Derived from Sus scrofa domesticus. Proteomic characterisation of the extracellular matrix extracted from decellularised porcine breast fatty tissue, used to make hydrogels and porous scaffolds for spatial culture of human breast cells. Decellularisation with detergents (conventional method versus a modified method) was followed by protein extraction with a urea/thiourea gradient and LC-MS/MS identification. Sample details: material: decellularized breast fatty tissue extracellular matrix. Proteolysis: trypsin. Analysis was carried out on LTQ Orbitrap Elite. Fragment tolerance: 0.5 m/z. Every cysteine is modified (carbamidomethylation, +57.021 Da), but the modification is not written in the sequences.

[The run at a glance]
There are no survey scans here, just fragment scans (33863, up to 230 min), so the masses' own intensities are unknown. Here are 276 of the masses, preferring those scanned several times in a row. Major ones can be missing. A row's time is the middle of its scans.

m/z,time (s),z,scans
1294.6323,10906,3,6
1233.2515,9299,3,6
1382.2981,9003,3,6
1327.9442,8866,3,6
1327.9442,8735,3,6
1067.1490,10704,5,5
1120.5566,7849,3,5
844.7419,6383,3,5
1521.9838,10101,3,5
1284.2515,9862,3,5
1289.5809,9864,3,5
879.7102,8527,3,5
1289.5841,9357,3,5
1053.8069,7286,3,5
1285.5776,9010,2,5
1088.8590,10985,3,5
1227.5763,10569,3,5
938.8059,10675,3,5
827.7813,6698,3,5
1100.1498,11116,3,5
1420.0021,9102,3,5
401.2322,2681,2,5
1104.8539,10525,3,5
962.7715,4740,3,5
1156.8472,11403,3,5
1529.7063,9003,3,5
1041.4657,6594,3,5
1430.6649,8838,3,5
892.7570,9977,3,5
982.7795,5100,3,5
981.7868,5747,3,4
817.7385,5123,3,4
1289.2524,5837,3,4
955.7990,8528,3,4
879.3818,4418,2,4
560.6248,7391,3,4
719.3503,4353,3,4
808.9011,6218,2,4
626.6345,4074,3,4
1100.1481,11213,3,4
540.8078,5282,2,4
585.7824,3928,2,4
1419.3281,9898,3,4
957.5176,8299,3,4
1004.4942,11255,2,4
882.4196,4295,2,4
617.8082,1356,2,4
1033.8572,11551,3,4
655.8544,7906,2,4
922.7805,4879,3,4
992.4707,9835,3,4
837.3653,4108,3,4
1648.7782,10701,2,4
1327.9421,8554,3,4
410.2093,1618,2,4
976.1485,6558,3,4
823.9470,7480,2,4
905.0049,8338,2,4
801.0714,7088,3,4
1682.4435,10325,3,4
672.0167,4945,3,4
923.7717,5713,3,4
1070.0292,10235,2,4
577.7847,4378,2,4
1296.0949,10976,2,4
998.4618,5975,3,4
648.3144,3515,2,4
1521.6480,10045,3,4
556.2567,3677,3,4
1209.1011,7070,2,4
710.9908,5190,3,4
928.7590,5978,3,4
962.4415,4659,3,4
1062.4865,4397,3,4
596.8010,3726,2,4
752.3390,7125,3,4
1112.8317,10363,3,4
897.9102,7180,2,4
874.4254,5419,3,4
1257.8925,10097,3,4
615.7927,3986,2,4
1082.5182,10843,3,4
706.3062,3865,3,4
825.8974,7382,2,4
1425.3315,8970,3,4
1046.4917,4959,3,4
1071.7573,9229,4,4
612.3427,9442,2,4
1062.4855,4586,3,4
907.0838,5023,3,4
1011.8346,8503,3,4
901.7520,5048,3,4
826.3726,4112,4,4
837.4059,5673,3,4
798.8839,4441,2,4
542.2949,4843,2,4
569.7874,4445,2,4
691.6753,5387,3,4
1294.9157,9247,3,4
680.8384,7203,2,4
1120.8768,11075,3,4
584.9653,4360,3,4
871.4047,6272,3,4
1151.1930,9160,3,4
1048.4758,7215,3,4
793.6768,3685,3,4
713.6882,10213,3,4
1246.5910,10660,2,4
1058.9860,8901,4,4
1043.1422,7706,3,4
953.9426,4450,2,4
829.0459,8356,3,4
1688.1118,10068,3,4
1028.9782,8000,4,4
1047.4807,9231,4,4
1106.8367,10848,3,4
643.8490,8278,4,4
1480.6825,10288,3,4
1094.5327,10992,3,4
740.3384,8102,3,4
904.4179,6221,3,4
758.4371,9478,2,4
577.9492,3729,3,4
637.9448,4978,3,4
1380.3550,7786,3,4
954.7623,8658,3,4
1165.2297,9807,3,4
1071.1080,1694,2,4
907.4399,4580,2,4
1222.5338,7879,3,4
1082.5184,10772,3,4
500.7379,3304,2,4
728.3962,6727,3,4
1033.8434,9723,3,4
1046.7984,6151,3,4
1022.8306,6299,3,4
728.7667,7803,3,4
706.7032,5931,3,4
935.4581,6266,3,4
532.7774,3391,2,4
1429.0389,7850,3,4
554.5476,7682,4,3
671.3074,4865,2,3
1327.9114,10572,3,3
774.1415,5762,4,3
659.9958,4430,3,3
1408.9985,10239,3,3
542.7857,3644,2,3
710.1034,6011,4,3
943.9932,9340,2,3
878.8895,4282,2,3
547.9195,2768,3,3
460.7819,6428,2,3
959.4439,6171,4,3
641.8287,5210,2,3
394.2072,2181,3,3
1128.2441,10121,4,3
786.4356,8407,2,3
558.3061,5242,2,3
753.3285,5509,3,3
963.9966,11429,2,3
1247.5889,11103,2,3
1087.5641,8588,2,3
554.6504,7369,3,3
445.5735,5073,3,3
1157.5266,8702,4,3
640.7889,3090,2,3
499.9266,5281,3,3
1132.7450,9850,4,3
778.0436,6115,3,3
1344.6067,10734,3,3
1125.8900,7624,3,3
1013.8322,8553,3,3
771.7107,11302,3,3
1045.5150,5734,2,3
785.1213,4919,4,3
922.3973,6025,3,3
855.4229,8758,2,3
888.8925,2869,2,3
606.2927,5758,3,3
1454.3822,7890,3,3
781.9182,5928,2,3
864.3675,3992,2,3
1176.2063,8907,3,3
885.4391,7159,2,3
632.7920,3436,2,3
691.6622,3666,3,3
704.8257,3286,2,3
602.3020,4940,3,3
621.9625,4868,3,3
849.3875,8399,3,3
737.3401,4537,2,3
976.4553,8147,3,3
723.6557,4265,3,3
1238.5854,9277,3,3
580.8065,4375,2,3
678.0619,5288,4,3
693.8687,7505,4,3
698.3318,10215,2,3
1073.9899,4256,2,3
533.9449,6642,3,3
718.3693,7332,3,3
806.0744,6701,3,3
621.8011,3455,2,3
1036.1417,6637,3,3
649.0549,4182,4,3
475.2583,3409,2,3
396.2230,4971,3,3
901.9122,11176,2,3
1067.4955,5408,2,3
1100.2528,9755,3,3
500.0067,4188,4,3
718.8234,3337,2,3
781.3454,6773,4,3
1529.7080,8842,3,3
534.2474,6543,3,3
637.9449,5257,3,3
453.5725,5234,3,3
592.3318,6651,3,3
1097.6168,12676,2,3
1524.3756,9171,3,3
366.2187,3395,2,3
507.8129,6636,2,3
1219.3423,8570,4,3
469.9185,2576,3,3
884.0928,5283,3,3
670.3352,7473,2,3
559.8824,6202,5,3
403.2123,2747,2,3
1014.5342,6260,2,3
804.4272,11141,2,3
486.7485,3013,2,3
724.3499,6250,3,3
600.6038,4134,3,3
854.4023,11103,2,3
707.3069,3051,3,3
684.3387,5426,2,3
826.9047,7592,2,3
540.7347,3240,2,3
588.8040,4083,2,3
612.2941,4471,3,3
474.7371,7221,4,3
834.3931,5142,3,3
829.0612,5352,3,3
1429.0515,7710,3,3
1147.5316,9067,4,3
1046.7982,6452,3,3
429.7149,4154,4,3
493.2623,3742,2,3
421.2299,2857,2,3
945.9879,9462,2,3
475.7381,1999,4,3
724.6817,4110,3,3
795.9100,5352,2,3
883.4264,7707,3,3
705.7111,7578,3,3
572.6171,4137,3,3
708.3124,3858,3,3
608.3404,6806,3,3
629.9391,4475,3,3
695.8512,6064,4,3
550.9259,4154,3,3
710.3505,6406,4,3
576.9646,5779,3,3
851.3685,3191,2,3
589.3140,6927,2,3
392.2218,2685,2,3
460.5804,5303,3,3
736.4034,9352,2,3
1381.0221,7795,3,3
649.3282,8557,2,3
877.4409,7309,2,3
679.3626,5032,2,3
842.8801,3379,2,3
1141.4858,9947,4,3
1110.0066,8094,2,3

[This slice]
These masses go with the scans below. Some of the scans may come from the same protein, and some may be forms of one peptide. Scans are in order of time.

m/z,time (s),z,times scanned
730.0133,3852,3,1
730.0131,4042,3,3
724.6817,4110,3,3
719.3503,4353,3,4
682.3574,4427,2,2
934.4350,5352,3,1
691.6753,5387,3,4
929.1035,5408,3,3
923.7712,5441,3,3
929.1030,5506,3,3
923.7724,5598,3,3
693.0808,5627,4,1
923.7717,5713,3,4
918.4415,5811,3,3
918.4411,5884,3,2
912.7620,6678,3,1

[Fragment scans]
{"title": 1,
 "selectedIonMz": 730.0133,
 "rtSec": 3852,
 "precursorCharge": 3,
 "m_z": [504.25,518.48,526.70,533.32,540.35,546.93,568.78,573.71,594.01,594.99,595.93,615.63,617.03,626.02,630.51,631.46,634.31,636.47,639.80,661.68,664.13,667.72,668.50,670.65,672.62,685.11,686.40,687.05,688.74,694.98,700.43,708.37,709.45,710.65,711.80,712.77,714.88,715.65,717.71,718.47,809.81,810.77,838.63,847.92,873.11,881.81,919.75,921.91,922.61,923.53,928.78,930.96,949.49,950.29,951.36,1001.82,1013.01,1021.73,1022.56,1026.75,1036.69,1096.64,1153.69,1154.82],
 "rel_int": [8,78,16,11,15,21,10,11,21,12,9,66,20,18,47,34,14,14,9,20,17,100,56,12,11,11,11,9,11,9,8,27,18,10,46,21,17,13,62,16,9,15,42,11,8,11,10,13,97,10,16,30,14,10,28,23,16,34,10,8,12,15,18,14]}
Peptide candidates:
- GETGPAGRP[Oxidation]GEAGPP[Oxidation]GPP[Oxidation]GPAGEK [less likely]
Protein: Alpha1 chain of type I collagen (COL1A1, A0A1S7J210), if the peptide is right
Peaks accounted for:
518.48,y11^2
546.93,y12^2
615.63,y20^3
626.02,b14^2
708.37,b8-H2O
809.81,y17^2
838.63,y18^2
922.61,y20^2
928.78,b21^2
1001.82,y22^2
1021.73,b23^2
1096.64,b12

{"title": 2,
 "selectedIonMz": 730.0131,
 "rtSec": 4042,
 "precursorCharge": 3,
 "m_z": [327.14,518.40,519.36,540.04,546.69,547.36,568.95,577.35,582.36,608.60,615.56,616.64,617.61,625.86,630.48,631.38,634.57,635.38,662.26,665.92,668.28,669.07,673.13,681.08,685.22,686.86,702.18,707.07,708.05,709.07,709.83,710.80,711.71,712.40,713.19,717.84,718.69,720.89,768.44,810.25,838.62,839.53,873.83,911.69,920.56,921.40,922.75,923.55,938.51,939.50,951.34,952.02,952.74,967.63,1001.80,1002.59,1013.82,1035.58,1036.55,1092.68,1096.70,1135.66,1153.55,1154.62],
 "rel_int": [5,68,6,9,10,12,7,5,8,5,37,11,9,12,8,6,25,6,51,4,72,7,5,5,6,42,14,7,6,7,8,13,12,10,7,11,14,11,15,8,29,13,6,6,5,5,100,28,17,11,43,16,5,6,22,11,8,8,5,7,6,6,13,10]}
Peptide candidates:
- GETGPAGRP[Oxidation]GEAGPP[Oxidation]GPP[Oxidation]GPAGEK [more likely than not]
Protein: Alpha1 chain of type I collagen (COL1A1, A0A1S7J210), if the peptide is right
Peaks accounted for:
327.14,b4-H2O
518.40,y11^2
540.04,b12-H2O^2
546.69,y12^2
582.36,y13^2
615.56,y20^3
625.86,b14^2
634.57,y21^3
668.28,y22^3
710.80,b16^2
768.44,y8
810.25,y17^2
838.62,y18^2
920.56,y10-H2O
921.40,y10-NH3
922.75,y20^2
938.51,y10
939.50,y10 13C
951.34,y21^2
1001.80,y22^2
1035.58,y11
1036.55,y11 13C
1092.68,y12
1096.70,b12
1153.55,b13
1154.62,b13 13C

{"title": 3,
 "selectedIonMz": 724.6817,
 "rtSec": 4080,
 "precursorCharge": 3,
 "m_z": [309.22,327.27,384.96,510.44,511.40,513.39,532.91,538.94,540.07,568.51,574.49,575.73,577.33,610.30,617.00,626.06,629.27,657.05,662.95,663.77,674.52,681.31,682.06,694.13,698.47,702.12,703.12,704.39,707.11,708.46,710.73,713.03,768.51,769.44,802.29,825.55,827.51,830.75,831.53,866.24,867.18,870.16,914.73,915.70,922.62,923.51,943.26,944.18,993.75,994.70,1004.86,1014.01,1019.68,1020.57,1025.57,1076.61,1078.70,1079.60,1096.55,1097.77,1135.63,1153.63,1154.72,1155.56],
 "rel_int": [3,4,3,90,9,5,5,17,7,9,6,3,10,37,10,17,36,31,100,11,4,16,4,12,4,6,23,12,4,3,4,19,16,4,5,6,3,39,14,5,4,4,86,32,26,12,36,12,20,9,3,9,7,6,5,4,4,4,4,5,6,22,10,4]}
Peptide candidates:
- GETGPAGRP[Oxidation]GEAGPPGPP[Oxidation]GPAGEK [more likely than not]
Protein: Alpha1 chain of type I collagen (COL1A1, A0A1S7J210), if the peptide is right
Peaks accounted for:
384.96,y8^2
510.44,y11^2
538.94,y12^2
568.51,b13-H2O^2
574.49,y13^2
577.33,b13^2
610.30,y20^3
617.00,b14-H2O^2
626.06,b14^2
629.27,y21^3
662.95,y22^3
674.52,b15^2
694.13,b16-H2O^2
703.12,b16^2
708.46,b8-H2O
768.51,y8
769.44,y8 13C
825.55,y9
830.75,y18^2
866.24,y19^2
914.73,y20^2
922.62,y10
923.51,y10 13C
943.26,y21^2
993.75,y22^2
1019.68,y11
1020.57,y11 13C
1025.57,b11
1076.61,y12
1096.55,b12
1135.63,b13-H2O
1153.63,b13
1154.72,b13 13C

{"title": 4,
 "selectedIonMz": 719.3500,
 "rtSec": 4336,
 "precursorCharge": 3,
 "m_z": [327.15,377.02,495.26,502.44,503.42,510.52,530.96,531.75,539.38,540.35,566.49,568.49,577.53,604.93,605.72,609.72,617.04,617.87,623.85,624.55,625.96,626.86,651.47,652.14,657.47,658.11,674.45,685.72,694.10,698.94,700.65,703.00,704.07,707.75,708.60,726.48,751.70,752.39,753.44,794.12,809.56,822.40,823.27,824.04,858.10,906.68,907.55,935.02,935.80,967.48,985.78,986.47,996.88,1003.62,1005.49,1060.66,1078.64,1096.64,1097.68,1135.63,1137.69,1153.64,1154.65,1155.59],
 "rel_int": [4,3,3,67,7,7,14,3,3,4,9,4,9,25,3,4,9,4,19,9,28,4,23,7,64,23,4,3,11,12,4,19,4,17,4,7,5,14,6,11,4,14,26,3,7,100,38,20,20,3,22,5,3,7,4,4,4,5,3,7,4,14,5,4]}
Peptide candidates:
- GETGPAGRP[Oxidation]GEAGPPGPPGPAGEK [more likely than not]
Protein: Alpha1 chain of type I collagen (COL1A1, A0A1S7J210), if the peptide is right
Peaks accounted for:
327.15,b4-H2O
495.26,b6-H2O
502.44,y11^2
530.96,y12^2
566.49,y13^2
577.53,b13^2
604.93,y20^3
617.04,b14-H2O^2
623.85,y21^3
625.96,b14^2
657.47,y22^3
674.45,b15^2
694.10,b16-H2O^2
703.00,b16^2
726.48,b8
752.39,y8
753.44,y8 13C
794.12,y17^2
809.56,y9
822.40,y18^2 or b9-NH3
858.10,y19^2
906.68,y10 or y20^2
935.02,y21^2
985.78,y22^2
1003.62,y11
1060.66,y12
1096.64,b12
1097.68,b12 13C
1135.63,b13-H2O
1153.64,b13
1154.65,b13 13C

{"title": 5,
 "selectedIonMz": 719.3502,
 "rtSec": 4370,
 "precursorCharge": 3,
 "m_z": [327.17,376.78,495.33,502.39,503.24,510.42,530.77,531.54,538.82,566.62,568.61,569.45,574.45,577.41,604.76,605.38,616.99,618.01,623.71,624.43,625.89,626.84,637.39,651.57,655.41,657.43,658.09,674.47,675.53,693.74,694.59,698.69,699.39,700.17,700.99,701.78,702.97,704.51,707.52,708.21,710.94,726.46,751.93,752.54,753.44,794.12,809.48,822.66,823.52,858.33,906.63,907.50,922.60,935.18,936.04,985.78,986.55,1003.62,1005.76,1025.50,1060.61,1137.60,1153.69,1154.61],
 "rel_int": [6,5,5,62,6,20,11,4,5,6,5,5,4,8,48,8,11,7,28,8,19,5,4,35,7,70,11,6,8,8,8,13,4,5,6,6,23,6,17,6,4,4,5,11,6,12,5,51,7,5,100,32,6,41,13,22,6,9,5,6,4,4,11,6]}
Peptide candidates:
- GETGPAGRP[Oxidation]GEAGPPGPPGPAGEK [more likely than not]
Protein: Alpha1 chain of type I collagen (COL1A1, A0A1S7J210), if the peptide is right
Peaks accounted for:
495.33,b6-H2O
502.39,y11^2
530.77,y12^2
577.41,b13^2
604.76,y20^3
616.99,b14-H2O^2
625.89,b14^2
655.41,y7
657.43,y22^3
674.47,b15^2
702.97,b16^2
726.46,b8
752.54,y8
753.44,y8 13C
794.12,y17^2
809.48,y9
822.66,y18^2
858.33,y19^2
906.63,y10
907.50,y10 13C
935.18,y21^2
985.78,y22^2
1003.62,y11
1005.76,b23^2
1025.50,b11
1060.61,y12
1153.69,b13
1154.61,b13 13C

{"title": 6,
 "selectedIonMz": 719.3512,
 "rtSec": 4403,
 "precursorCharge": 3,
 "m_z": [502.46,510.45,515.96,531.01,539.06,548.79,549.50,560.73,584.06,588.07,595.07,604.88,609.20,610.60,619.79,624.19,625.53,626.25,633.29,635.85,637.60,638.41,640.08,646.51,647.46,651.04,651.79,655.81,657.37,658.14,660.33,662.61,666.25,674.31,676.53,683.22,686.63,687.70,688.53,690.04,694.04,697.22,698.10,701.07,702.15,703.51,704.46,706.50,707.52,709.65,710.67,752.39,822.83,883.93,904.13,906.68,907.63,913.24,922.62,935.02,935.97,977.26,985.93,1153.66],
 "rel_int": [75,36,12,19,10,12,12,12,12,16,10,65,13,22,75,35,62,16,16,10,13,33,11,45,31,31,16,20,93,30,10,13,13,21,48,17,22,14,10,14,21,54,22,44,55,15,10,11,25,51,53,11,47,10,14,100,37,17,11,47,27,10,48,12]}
Peptide candidates: none found

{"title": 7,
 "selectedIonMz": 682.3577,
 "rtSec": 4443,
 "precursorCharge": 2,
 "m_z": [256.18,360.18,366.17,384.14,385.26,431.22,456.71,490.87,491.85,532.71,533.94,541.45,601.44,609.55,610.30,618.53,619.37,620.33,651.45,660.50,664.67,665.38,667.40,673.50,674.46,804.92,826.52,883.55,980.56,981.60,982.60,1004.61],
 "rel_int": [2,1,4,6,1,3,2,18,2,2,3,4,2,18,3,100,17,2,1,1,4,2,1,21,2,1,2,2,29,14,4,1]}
Peptide candidates:
- GAPGTPGPQGIAGQR [almost certain]
Protein: Alpha1 chain of type I collagen (COL1A1, A0A1S7J210)
Peaks accounted for:
366.17,b5-H2O
384.14,b5
385.26,b5 13C
431.22,y4
490.87,y10^2
541.45,y11^2
609.55,y13-H2O^2
618.53,y13^2
673.50,precursor-H2O^2
980.56,y10
981.60,y10 13C

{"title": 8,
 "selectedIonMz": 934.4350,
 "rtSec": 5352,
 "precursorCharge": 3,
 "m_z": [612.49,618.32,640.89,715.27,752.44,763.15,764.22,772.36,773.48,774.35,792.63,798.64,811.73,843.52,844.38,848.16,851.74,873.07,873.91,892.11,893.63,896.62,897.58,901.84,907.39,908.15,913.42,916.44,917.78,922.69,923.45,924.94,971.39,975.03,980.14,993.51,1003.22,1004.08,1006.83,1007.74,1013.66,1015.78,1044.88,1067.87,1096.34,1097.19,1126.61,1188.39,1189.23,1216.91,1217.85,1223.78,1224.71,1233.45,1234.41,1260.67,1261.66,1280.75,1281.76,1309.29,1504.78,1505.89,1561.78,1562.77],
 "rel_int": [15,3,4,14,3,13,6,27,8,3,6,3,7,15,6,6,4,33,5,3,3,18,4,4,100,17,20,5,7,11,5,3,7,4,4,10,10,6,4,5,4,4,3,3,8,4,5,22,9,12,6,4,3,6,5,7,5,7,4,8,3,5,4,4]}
Peptide candidates:
- QGPSGPSGERGPP[Oxidation]GP[Oxidation]MGPP[Oxidation]GLAGPP[Oxidation]GESGR [about even]
- QGPSGPSGERGPP[Oxidation]GPM[Oxidation]GPP[Oxidation]GLAGPP[Oxidation]GESGR [less likely]
The doubt is over which residue is modified.
Protein: Alpha1 chain of type I collagen (COL1A1, A0A1S7J210), if the peptide is right
Fragments explained for the first candidate:
612.49,y13^2
618.32,y6
715.27,y7
763.15,y16^2
772.36,y8
773.48,y8 13C
843.52,y9
844.38,y9 13C
848.16,y18^2
873.07,y28^3
896.62,y19^2
924.94,y20^2
980.14,b21^2
993.51,b11-NH3
1003.22,y21^2
1013.66,y11
1096.34,y23^2
1126.61,y12
1188.39,y25^2
1216.91,y26^2
1223.78,y13
1224.71,y13 13C
1280.75,y14
1281.76,y14 13C

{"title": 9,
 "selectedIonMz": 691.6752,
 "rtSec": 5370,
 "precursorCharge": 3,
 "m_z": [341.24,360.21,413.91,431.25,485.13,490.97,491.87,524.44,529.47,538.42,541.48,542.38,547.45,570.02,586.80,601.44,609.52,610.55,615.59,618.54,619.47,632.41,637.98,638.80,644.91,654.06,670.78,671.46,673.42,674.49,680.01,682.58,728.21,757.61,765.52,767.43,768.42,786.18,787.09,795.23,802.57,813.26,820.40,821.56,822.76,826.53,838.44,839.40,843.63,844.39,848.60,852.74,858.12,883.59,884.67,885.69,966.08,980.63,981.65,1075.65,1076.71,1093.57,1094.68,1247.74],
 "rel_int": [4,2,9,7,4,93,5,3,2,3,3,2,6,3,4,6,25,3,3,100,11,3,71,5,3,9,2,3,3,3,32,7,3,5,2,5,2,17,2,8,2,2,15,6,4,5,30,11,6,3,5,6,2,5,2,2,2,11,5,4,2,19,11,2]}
Compared with scan 7, this peptide measures about 709.30 Da heavier. The peaks in common include that scan's y4, y10, y10^2, y11^2 and y13^2. Shifted by that mass: that scan's b5 to 1093.57 (b14 here).
Peptide candidates:
- GSPGADGPAGAPGTPGPQGIAGQR [almost certain]
Protein: Alpha1 chain of type I collagen (COL1A1, A0A1S7J210)
Peaks accounted for:
360.21,y3
413.91,y8^2
431.25,y4
490.97,y10^2
541.48,y11^2
547.45,b14^2
570.02,y12^2
586.80,b15-H2O^2
601.44,y6
609.52,y13-H2O^2
618.54,y13^2
654.06,y14^2
682.58,y15^2
767.43,b10
768.42,b10 13C
786.18,y18-H2O^2
795.23,y18^2
820.40,b11-H2O
821.56,b11-H2O 13C
826.53,y8
838.44,b11
839.40,b11 13C
852.74,y19^2
883.59,y9
884.67,y9 13C
980.63,y10
981.65,y10 13C
1093.57,b14
1094.68,b14 13C
1247.74,b16

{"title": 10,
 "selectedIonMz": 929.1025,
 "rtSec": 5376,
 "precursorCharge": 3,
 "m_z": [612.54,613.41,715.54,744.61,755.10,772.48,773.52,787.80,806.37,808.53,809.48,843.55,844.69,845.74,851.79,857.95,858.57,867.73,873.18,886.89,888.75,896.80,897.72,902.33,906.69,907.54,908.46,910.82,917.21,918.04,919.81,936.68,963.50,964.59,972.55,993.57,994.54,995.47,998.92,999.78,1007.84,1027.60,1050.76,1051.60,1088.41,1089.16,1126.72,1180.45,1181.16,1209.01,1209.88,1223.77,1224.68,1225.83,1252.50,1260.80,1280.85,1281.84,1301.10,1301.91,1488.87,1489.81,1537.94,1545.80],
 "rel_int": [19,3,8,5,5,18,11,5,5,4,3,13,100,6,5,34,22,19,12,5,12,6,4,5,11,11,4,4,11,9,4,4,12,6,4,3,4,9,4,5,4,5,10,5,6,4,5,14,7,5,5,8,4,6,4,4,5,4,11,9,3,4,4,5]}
Peptide candidates:
- QGPSGPSGERGPP[Oxidation]GPMGPP[Oxidation]GLAGPP[Oxidation]GESGR [about even]
Protein: Alpha1 chain of type I collagen (COL1A1, A0A1S7J210), if the peptide is right
Peaks accounted for:
612.54,y13^2
715.54,y7
772.48,y8
773.52,y8 13C
843.55,y9
867.73,y28^3
888.75,y19^2
906.69,b20-H2O^2
917.21,y20^2
993.57,b11-NH3
995.47,y21^2 or y11-H2O
1007.84,b22^2
1050.76,y22-H2O^2
1088.41,y23^2
1126.72,y12
1180.45,y25^2
1223.77,y13
1224.68,y13 13C
1252.50,y27^2
1280.85,y14
1281.84,y14 13C
1301.10,y28^2

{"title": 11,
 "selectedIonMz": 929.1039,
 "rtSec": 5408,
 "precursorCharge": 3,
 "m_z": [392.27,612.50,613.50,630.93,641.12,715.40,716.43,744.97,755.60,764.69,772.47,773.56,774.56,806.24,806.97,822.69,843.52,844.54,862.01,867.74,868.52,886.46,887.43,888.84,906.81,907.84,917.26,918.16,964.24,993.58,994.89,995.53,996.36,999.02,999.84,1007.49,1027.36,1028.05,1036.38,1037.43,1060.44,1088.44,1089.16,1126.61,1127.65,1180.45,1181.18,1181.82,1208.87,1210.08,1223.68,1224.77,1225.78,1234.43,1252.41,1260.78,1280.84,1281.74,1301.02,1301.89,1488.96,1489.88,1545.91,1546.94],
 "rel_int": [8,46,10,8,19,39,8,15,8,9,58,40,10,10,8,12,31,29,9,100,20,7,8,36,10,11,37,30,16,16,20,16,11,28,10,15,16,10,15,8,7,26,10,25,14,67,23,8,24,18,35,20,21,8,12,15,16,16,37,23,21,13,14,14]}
Peptide candidates:
- QGPSGPSGERGPP[Oxidation]GPMGPP[Oxidation]GLAGPP[Oxidation]GESGR [about even]
- QGPSGPSGERGPPGPM[Oxidation]GPP[Oxidation]GLAGPP[Oxidation]GESGR [less likely]
The doubt is over which residue is modified.
Protein: Alpha1 chain of type I collagen (COL1A1, A0A1S7J210), if the peptide is right
Fragments explained for the first candidate:
612.50,y13^2
641.12,y14^2
715.40,y7
716.43,y7 13C
772.47,y8
806.24,y26^3
843.52,y9
867.74,y28^3
888.84,y19^2
917.26,y20^2
993.58,b11-NH3
1007.49,b22^2
1036.38,b23^2
1088.44,y23^2
1126.61,y12
1127.65,y12 13C
1180.45,y25^2
1208.87,y26^2
1223.68,y13
1224.77,y13 13C
1234.43,b27^2
1252.41,y27^2
1280.84,y14
1301.02,y28^2

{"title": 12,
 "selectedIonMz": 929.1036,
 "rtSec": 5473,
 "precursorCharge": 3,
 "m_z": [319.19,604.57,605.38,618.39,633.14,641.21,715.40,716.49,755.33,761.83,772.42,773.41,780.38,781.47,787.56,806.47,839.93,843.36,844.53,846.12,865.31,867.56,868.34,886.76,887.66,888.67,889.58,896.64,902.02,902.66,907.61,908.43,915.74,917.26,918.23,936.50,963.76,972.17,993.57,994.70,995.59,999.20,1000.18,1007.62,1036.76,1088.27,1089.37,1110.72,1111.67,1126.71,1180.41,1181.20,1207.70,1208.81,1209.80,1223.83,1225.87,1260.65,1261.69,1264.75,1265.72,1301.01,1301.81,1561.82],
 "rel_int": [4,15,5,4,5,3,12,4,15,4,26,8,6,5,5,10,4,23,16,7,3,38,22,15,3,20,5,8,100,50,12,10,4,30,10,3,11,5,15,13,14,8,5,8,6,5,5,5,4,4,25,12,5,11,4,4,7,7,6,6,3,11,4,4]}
Peptide candidates:
- QGPSGPSGERGPP[Oxidation]GPM[Oxidation]GPPGLAGPP[Oxidation]GESGR [less likely]
- QGPSGPSGERGPP[Oxidation]GP[Oxidation]MGPPGLAGPP[Oxidation]GESGR [less likely]
- QGPSGPSGERGPP[Oxidation]GPMGPP[Oxidation]GLAGPP[Oxidation]GESGR [less likely]
- QGPSGPSGERGPPGP[Oxidation]M[Oxidation]GPPGLAGPP[Oxidation]GESGR [less likely]
The doubt is over which residue is modified.
Protein: Alpha1 chain of type I collagen (COL1A1, A0A1S7J210), if the peptide is right
Fragments explained for the first candidate:
319.19,y3
604.57,y13^2
618.39,y6
715.40,y7
716.49,y7 13C
755.33,y8-NH3 or y16^2
772.42,y8
773.41,y8 13C
780.38,b9-NH3
806.47,y26^3
839.93,y18^2
843.36,y9
867.56,y28^3
886.76,y29^3 or b19^2
888.67,y19^2
915.74,b20^2
917.26,y20^2
936.50,b10-NH3
972.17,b21^2
993.57,b11-NH3
1007.62,b22^2
1088.27,y23^2
1110.72,y12
1111.67,y12 13C
1180.41,y25^2
1207.70,y13
1208.81,y26^2
1260.65,b14-NH3
1261.69,b14-NH3 13C
1264.75,y14
1265.72,y14 13C
1301.01,y28^2

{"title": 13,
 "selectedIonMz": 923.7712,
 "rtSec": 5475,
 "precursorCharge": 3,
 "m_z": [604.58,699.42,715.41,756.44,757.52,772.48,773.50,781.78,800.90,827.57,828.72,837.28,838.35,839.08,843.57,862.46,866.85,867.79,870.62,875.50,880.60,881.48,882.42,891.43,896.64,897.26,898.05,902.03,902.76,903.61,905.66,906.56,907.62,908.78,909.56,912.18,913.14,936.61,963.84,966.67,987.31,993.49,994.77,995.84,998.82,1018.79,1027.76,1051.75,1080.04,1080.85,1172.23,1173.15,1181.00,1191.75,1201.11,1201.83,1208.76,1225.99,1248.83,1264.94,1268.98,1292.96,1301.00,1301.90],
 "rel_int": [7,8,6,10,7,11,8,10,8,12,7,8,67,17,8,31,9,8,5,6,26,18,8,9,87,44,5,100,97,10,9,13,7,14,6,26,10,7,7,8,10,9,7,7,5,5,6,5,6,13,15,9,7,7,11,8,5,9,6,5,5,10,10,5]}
Peptide candidates: none found

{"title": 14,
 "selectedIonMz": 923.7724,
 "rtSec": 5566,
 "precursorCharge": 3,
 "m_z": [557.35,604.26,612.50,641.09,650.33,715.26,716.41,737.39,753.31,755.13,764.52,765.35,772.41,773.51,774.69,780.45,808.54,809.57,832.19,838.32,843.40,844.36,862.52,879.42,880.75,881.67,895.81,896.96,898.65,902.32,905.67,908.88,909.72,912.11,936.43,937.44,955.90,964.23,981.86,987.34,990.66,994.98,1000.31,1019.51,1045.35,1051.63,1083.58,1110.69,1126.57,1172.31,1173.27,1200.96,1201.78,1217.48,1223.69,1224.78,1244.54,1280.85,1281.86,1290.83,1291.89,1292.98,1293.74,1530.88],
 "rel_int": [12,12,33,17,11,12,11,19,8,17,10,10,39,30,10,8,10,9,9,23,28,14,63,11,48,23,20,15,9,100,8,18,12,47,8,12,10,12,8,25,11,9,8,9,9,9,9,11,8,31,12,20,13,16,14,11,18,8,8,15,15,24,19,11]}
Peptide candidates:
- QGPSGPSGERGPPGPMGPP[Oxidation]GLAGPP[Oxidation]GESGR [about even]
- QGPSGPSGERGPP[Oxidation]GPMGPPGLAGPP[Oxidation]GESGR [less likely]
The doubt is over which residue is modified.
Protein: Alpha1 chain of type I collagen (COL1A1, A0A1S7J210), if the peptide is right
Fragments explained for the first candidate:
612.50,y13^2
641.09,y14^2
650.33,b8-H2O
715.26,y7
755.13,y16^2
772.41,y8
832.19,y18^2
843.40,y9
844.36,y9 13C
862.52,y28^3
880.75,y19^2
898.65,b20-H2O^2
908.88,y20^2
936.43,b10-NH3
964.23,b21^2
987.34,y21^2
990.66,b22-H2O^2
1051.63,y22^2
1126.57,y12
1172.31,y25^2
1200.96,y26^2
1223.69,y13
1224.78,y13 13C
1244.54,b14-NH3 or y27^2
1280.85,y14
1281.86,y14 13C
1292.98,y28^2

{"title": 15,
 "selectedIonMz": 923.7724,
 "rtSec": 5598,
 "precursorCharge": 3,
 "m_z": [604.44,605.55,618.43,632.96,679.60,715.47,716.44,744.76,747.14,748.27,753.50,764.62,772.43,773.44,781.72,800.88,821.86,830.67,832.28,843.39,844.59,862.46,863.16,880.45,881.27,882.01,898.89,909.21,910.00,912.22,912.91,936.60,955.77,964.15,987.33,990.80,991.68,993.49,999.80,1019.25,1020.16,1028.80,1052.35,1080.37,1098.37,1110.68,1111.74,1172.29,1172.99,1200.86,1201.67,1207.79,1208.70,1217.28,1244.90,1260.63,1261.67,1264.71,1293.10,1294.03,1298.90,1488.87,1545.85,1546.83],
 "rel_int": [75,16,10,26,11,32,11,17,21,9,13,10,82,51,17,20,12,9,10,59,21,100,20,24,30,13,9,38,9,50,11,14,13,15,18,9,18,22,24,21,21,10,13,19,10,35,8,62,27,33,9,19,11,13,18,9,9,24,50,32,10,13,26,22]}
Peptide candidates:
- QGPSGPSGERGPP[Oxidation]GPMGPPGLAGPP[Oxidation]GESGR [about even]
Protein: Alpha1 chain of type I collagen (COL1A1, A0A1S7J210), if the peptide is right
Peaks accounted for:
604.44,y13^2
618.43,y6
632.96,y14^2
715.47,y7
716.44,y7 13C
747.14,y16^2
753.50,b16^2
772.43,y8
773.44,y8 13C
830.67,b18^2
832.28,y18^2
843.39,y9
862.46,y28^3
880.45,y19^2
909.21,y20^2
964.15,b21^2
987.33,y21^2
993.49,b11-NH3
999.80,b22^2
1019.25,b23-H2O^2
1080.37,y23^2
1110.68,y12
1111.74,y12 13C
1172.29,y25^2
1200.86,y26^2
1207.79,y13
1208.70,y13 13C
1217.28,b27-H2O^2
1260.63,b14-NH3 or b28-H2O^2
1264.71,y14
1293.10,y28^2

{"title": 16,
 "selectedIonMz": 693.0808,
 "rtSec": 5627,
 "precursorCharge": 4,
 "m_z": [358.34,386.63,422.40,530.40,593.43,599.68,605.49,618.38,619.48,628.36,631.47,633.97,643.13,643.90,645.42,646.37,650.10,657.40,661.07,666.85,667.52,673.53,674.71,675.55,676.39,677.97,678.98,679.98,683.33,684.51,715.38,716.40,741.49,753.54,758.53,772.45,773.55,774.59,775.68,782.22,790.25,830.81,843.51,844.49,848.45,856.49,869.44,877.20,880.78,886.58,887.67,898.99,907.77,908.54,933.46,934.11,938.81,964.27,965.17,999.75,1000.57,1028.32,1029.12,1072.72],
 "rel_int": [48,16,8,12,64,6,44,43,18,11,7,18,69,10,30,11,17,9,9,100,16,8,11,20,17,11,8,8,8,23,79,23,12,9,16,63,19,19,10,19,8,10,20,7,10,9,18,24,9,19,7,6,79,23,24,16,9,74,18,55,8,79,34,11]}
Peptide candidates:
- QGPSGPSGERGPPGPMGPP[Oxidation]GLAGPP[Oxidation]GESGR [less likely]
- QGPSGPSGERGPP[Oxidation]GPMGPPGLAGPP[Oxidation]GESGR [less likely]
The doubt is over which residue is modified.
Protein: Alpha1 chain of type I collagen (COL1A1, A0A1S7J210), if the peptide is right
Fragments explained for the first candidate:
358.34,y7^2
422.40,y9^2
593.43,b7-H2O
618.38,y6
619.48,y6 13C
631.47,b14^2
679.98,b15^2
715.38,y7
716.40,y7 13C
772.45,y8
773.55,y8 13C
843.51,y9
844.49,y9 13C
880.78,y19^2
907.77,b20^2
964.27,b21^2
999.75,b22^2
1028.32,b23^2

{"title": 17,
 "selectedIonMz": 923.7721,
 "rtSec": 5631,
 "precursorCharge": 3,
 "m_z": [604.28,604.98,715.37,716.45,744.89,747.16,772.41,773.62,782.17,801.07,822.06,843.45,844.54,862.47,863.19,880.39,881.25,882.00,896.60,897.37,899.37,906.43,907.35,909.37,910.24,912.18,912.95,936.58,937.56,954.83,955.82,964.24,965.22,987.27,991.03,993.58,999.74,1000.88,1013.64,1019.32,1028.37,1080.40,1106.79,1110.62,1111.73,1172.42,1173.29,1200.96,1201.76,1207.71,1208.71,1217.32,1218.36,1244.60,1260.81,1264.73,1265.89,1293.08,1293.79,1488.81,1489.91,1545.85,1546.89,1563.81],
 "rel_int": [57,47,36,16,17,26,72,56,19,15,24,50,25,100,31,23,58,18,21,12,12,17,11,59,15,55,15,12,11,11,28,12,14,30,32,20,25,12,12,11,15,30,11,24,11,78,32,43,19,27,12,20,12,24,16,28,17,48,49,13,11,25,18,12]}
Peptide candidates:
- QGPSGPSGERGPP[Oxidation]GPMGPPGLAGPP[Oxidation]GESGR [about even]
Protein: Alpha1 chain of type I collagen (COL1A1, A0A1S7J210), if the peptide is right
Peaks accounted for:
604.28,y13^2
715.37,y7
716.45,y7 13C
747.16,y16^2
772.41,y8
801.07,y26^3
843.45,y9
844.54,y9 13C
862.47,y28^3
880.39,y19^2
881.25,y29^3
909.37,y20^2
964.24,b21^2
987.27,y21^2
999.74,b22^2
1013.64,y11
1028.37,b23^2
1080.40,y23^2
1110.62,y12
1111.73,y12 13C
1172.42,y25^2
1200.96,y26^2
1207.71,y13
1208.71,y13 13C
1217.32,b27-H2O^2
1260.81,b28-H2O^2
1264.73,y14
1265.89,y14 13C
1293.08,y28^2

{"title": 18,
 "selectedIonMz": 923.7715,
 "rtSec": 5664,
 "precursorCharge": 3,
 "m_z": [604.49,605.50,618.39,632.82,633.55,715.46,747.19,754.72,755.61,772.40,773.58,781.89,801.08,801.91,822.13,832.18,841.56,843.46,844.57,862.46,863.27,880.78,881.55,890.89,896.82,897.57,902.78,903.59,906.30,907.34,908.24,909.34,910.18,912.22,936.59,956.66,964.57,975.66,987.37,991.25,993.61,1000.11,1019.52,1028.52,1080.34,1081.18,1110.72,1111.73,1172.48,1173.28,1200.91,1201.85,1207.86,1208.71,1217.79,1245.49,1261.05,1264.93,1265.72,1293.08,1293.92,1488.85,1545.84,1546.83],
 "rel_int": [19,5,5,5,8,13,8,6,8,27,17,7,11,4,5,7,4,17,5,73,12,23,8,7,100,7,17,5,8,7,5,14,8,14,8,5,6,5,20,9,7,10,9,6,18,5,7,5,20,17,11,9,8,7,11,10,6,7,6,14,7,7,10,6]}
Peptide candidates:
- QGPSGPSGERGPP[Oxidation]GPMGPPGLAGPP[Oxidation]GESGR [about even]
- QGPSGPSGERGPPGPM[Oxidation]GPPGLAGPP[Oxidation]GESGR [less likely]
The doubt is over which residue is modified.
Protein: Alpha1 chain of type I collagen (COL1A1, A0A1S7J210), if the peptide is right
Fragments explained for the first candidate:
604.49,y13^2
618.39,y6
715.46,y7
747.19,y16^2
772.40,y8
773.58,y8 13C
801.08,y26^3
832.18,y18^2
843.46,y9
844.57,y9 13C
862.46,y28^3
880.78,y19^2
909.34,y20^2
956.66,y10
987.37,y21^2
1080.34,y23^2
1110.72,y12
1111.73,y12 13C
1172.48,y25^2
1200.91,y26^2
1207.86,y13
1208.71,y13 13C
1293.08,y28^2

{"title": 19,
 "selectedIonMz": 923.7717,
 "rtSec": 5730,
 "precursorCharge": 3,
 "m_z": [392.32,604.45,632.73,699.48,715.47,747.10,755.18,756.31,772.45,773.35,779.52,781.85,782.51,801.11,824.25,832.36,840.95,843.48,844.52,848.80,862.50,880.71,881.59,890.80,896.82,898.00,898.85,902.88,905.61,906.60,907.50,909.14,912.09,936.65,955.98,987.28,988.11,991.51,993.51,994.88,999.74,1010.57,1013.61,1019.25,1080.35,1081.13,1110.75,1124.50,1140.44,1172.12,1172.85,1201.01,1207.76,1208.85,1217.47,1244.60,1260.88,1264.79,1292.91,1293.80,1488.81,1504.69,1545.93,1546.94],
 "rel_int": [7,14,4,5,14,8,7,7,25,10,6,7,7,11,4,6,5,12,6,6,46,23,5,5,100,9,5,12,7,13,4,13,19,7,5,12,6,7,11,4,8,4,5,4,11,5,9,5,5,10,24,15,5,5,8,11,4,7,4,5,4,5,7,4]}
Peptide candidates:
- QGPSGPSGERGPP[Oxidation]GPMGPPGLAGPP[Oxidation]GESGR [about even]
Protein: Alpha1 chain of type I collagen (COL1A1, A0A1S7J210), if the peptide is right
Peaks accounted for:
604.45,y13^2
715.47,y7
747.10,y16^2
772.45,y8
773.35,y8 13C
801.11,y26^3
843.48,y9
844.52,y9 13C
862.50,y28^3
880.71,y19^2
909.14,y20^2
987.28,y21^2
993.51,b11-NH3
999.74,b22^2
1010.57,b11
1013.61,y11
1080.35,y23^2
1110.75,y12
1172.12,y25^2
1201.01,y26^2
1207.76,y13
1208.85,y13 13C
1264.79,y14
1292.91,y28^2

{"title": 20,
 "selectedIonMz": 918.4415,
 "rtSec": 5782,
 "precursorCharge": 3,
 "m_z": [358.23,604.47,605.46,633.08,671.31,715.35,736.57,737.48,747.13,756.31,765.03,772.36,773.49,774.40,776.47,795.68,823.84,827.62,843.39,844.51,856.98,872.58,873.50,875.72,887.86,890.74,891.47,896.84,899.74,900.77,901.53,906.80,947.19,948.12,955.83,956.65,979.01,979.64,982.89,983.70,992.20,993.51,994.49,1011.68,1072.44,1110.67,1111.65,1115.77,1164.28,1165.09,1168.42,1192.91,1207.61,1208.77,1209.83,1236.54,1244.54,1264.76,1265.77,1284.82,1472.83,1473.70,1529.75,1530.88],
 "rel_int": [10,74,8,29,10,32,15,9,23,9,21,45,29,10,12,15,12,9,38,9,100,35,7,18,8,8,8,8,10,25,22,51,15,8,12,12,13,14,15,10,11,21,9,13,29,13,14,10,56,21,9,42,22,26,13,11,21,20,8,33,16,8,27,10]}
Peptide candidates:
- QGPSGPSGERGPPGPMGPPGLAGPP[Oxidation]GESGR [highly likely]
- QGPSGPSGERGPPGPMGPPGLAGP[Oxidation]PGESGR [less likely]
The doubt is over which residue is modified.
Protein: Alpha1 chain of type I collagen (COL1A1, A0A1S7J210)
Fragments explained for the first candidate:
358.23,y7^2
604.47,y13^2
633.08,y14^2
715.35,y7
736.57,b16-H2O^2
747.13,y16^2
765.03,b17-H2O^2
772.36,y8
773.49,y8 13C
776.47,y25^3
795.68,y26^3
823.84,y18^2
843.39,y9
844.51,y9 13C
856.98,y28^3
872.58,y19^2
899.74,b20^2
947.19,b21-H2O^2
955.83,b21^2
979.01,y21^2
993.51,b11-NH3
994.49,b11-NH3 13C
1072.44,y23^2
1110.67,y12
1115.77,y24^2
1164.28,y25^2
1192.91,y26^2
1207.61,y13
1236.54,y27^2
1244.54,b14-NH3
1264.76,y14
1265.77,y14 13C
1284.82,y28^2

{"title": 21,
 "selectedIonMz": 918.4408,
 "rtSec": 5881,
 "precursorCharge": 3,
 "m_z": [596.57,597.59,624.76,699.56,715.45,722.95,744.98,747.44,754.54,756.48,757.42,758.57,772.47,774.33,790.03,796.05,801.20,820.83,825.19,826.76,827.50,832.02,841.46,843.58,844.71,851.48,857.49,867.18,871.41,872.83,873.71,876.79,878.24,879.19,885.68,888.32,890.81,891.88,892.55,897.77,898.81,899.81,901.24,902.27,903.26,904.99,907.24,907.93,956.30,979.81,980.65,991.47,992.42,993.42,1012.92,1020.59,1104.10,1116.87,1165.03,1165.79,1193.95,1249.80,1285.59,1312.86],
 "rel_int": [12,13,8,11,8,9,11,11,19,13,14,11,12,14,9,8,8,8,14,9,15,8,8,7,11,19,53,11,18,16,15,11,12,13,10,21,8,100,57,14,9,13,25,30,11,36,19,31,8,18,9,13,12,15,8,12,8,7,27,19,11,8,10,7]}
Peptide candidates:
- QGPSGPSGERGPPGPMGPPGLAGPP[Oxidation]GESGR [less likely]
Protein: Alpha1 chain of type I collagen (COL1A1, A0A1S7J210), if the peptide is right
Peaks accounted for:
715.45,y7
772.47,y8
843.58,y9
899.81,b20^2
901.24,y20^2
991.47,b22^2
993.42,b11-NH3

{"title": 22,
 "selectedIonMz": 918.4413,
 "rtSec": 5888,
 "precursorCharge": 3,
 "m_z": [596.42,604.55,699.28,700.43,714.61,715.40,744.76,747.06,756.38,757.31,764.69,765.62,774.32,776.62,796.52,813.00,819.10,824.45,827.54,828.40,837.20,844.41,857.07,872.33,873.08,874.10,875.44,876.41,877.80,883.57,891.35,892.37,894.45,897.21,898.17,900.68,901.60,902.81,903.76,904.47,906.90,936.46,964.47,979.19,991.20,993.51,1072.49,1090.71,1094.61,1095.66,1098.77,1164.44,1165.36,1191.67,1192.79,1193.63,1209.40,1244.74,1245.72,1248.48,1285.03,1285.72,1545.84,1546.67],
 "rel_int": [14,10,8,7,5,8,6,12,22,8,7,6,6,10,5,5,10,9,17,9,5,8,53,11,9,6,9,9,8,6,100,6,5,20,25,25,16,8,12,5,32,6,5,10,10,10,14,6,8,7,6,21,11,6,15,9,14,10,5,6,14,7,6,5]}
Same precursor as scan 20, but 2 min later. A modification may sit on another residue here, which would move the fragments between the two sites. Recurring here: that scan's y19^2, y21^2, y23^2, y25^2, y25^3, y26^2, y28^2 and y28^3.
Peptide candidates:
- QGPSGPSGERGPPGPM[Oxidation]GPPGLAGPPGESGR [highly likely]
Protein: Alpha1 chain of type I collagen (COL1A1, A0A1S7J210)
Peaks accounted for:
596.42,y13^2
699.28,y7
747.06,y16^2
756.38,y8
757.31,y8 13C
776.62,y25^3
827.54,y9
828.40,y9 13C
857.07,y28^3
872.33,y19^2
936.46,b10-NH3
979.19,y21^2
993.51,b11-NH3
1072.49,y23^2
1094.61,y12
1095.66,y12 13C
1164.44,y25^2
1191.67,y13
1192.79,y26^2
1248.48,y14
1285.03,y28^2

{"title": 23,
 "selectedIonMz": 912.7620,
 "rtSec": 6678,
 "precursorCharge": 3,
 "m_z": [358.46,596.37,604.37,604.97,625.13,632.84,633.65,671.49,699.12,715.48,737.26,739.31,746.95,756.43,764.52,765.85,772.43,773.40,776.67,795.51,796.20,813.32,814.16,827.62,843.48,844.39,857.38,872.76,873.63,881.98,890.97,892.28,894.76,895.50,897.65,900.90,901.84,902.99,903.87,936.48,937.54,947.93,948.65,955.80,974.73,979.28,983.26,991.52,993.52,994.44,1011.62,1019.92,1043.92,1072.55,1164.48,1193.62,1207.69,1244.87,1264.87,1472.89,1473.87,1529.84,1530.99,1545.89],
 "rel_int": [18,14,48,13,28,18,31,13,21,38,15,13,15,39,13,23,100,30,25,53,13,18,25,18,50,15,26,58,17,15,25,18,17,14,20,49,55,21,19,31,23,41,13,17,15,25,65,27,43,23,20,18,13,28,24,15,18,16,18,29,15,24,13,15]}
Compared with scan 22, the neutral mass is about 17.04 Da lighter. Recurring here: that scan's y16^2, y19^2, y21^2, y25^2 and y25^3.
Peptide candidates:
- [Gln->pyro-Glu]-QGPSGPSGERGPPGPMGPPGLAGPP[Oxidation]GESGR [highly likely]
- [Gln->pyro-Glu]-QGPSGPSGERGPPGPMGPPGLAGP[Oxidation]PGESGR [less likely]
The doubt is over which residue is modified.
Protein: Alpha1 chain of type I collagen (COL1A1, A0A1S7J210)
Fragments explained for the first candidate:
358.46,y7^2
604.37,y13^2
632.84,y14^2
671.49,b15^2
715.48,y7
746.95,y16^2
756.43,b17-H2O^2
772.43,y8
773.40,y8 13C
776.67,y25^3
795.51,y26^3
814.16,b18^2
843.48,y9
844.39,y9 13C
872.76,y19^2
881.98,b20-H2O^2
890.97,b20^2
900.90,y20^2
936.48,b10
937.54,b10 13C
947.93,b21^2
979.28,y21^2
983.26,b22^2
993.52,b11
994.44,b11 13C
1011.62,b23^2
1043.92,y22^2
1164.48,y25^2
1207.69,y13
1529.84,b17
1530.99,b17 13C

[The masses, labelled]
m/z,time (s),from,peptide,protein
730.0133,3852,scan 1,GETGPAGRP[Oxidation]GEAGPP[Oxidation]GPP[Oxidation]GPAGEK (only a guess),"COL1A1, if the peptide is right"
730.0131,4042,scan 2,GETGPAGRP[Oxidation]GEAGPP[Oxidation]GPP[Oxidation]GPAGEK (uncertain),"COL1A1, if the peptide is right"
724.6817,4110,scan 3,GETGPAGRP[Oxidation]GEAGPPGPP[Oxidation]GPAGEK (uncertain),"COL1A1, if the peptide is right"
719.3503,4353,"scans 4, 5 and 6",GETGPAGRP[Oxidation]GEAGPPGPPGPAGEK (uncertain),"COL1A1, if the peptide is right"
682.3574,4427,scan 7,GAPGTPGPQGIAGQR,COL1A1
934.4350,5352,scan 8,QGPSGPSGERGPP[Oxidation]GP[Oxidation]MGPP[Oxidation]GLAGPP[Oxidation]GESGR (only a guess),"COL1A1, if the peptide is right"
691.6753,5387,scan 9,GSPGADGPAGAPGTPGPQGIAGQR,COL1A1
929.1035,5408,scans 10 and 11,QGPSGPSGERGPP[Oxidation]GPMGPP[Oxidation]GLAGPP[Oxidation]GESGR (uncertain),"COL1A1, if the peptide is right"
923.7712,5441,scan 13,unassigned,-
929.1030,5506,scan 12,QGPSGPSGERGPP[Oxidation]GPM[Oxidation]GPPGLAGPP[Oxidation]GESGR (only a guess),"COL1A1, if the peptide is right"
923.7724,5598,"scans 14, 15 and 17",QGPSGPSGERGPP[Oxidation]GPMGPPGLAGPP[Oxidation]GESGR (uncertain),"COL1A1, if the peptide is right"
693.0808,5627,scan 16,QGPSGPSGERGPPGPMGPP[Oxidation]GLAGPP[Oxidation]GESGR (only a guess),"COL1A1, if the peptide is right"
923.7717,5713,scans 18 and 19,QGPSGPSGERGPP[Oxidation]GPMGPPGLAGPP[Oxidation]GESGR (uncertain),"COL1A1, if the peptide is right"
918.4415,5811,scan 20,QGPSGPSGERGPPGPMGPPGLAGPP[Oxidation]GESGR (site uncertain),COL1A1
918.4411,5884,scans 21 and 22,QGPSGPSGERGPPGPM[Oxidation]GPPGLAGPPGESGR,COL1A1
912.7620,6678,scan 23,[Gln->pyro-Glu]-QGPSGPSGERGPPGPMGPPGLAGPP[Oxidation]GESGR (site uncertain),COL1A1

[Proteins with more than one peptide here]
- Scans 7, 9, 20, 22 and 23: 3 peptides of Alpha1 chain of type I collagen (COL1A1, A0A1S7J210). These scans cover residues 937-960 and 987-1016 of its 1466 residues. Scans 1, 2, 3, 4, 5, 8, 10, 11, 12, 14, 15, 16, 17, 18, 19 and 21 may belong here too.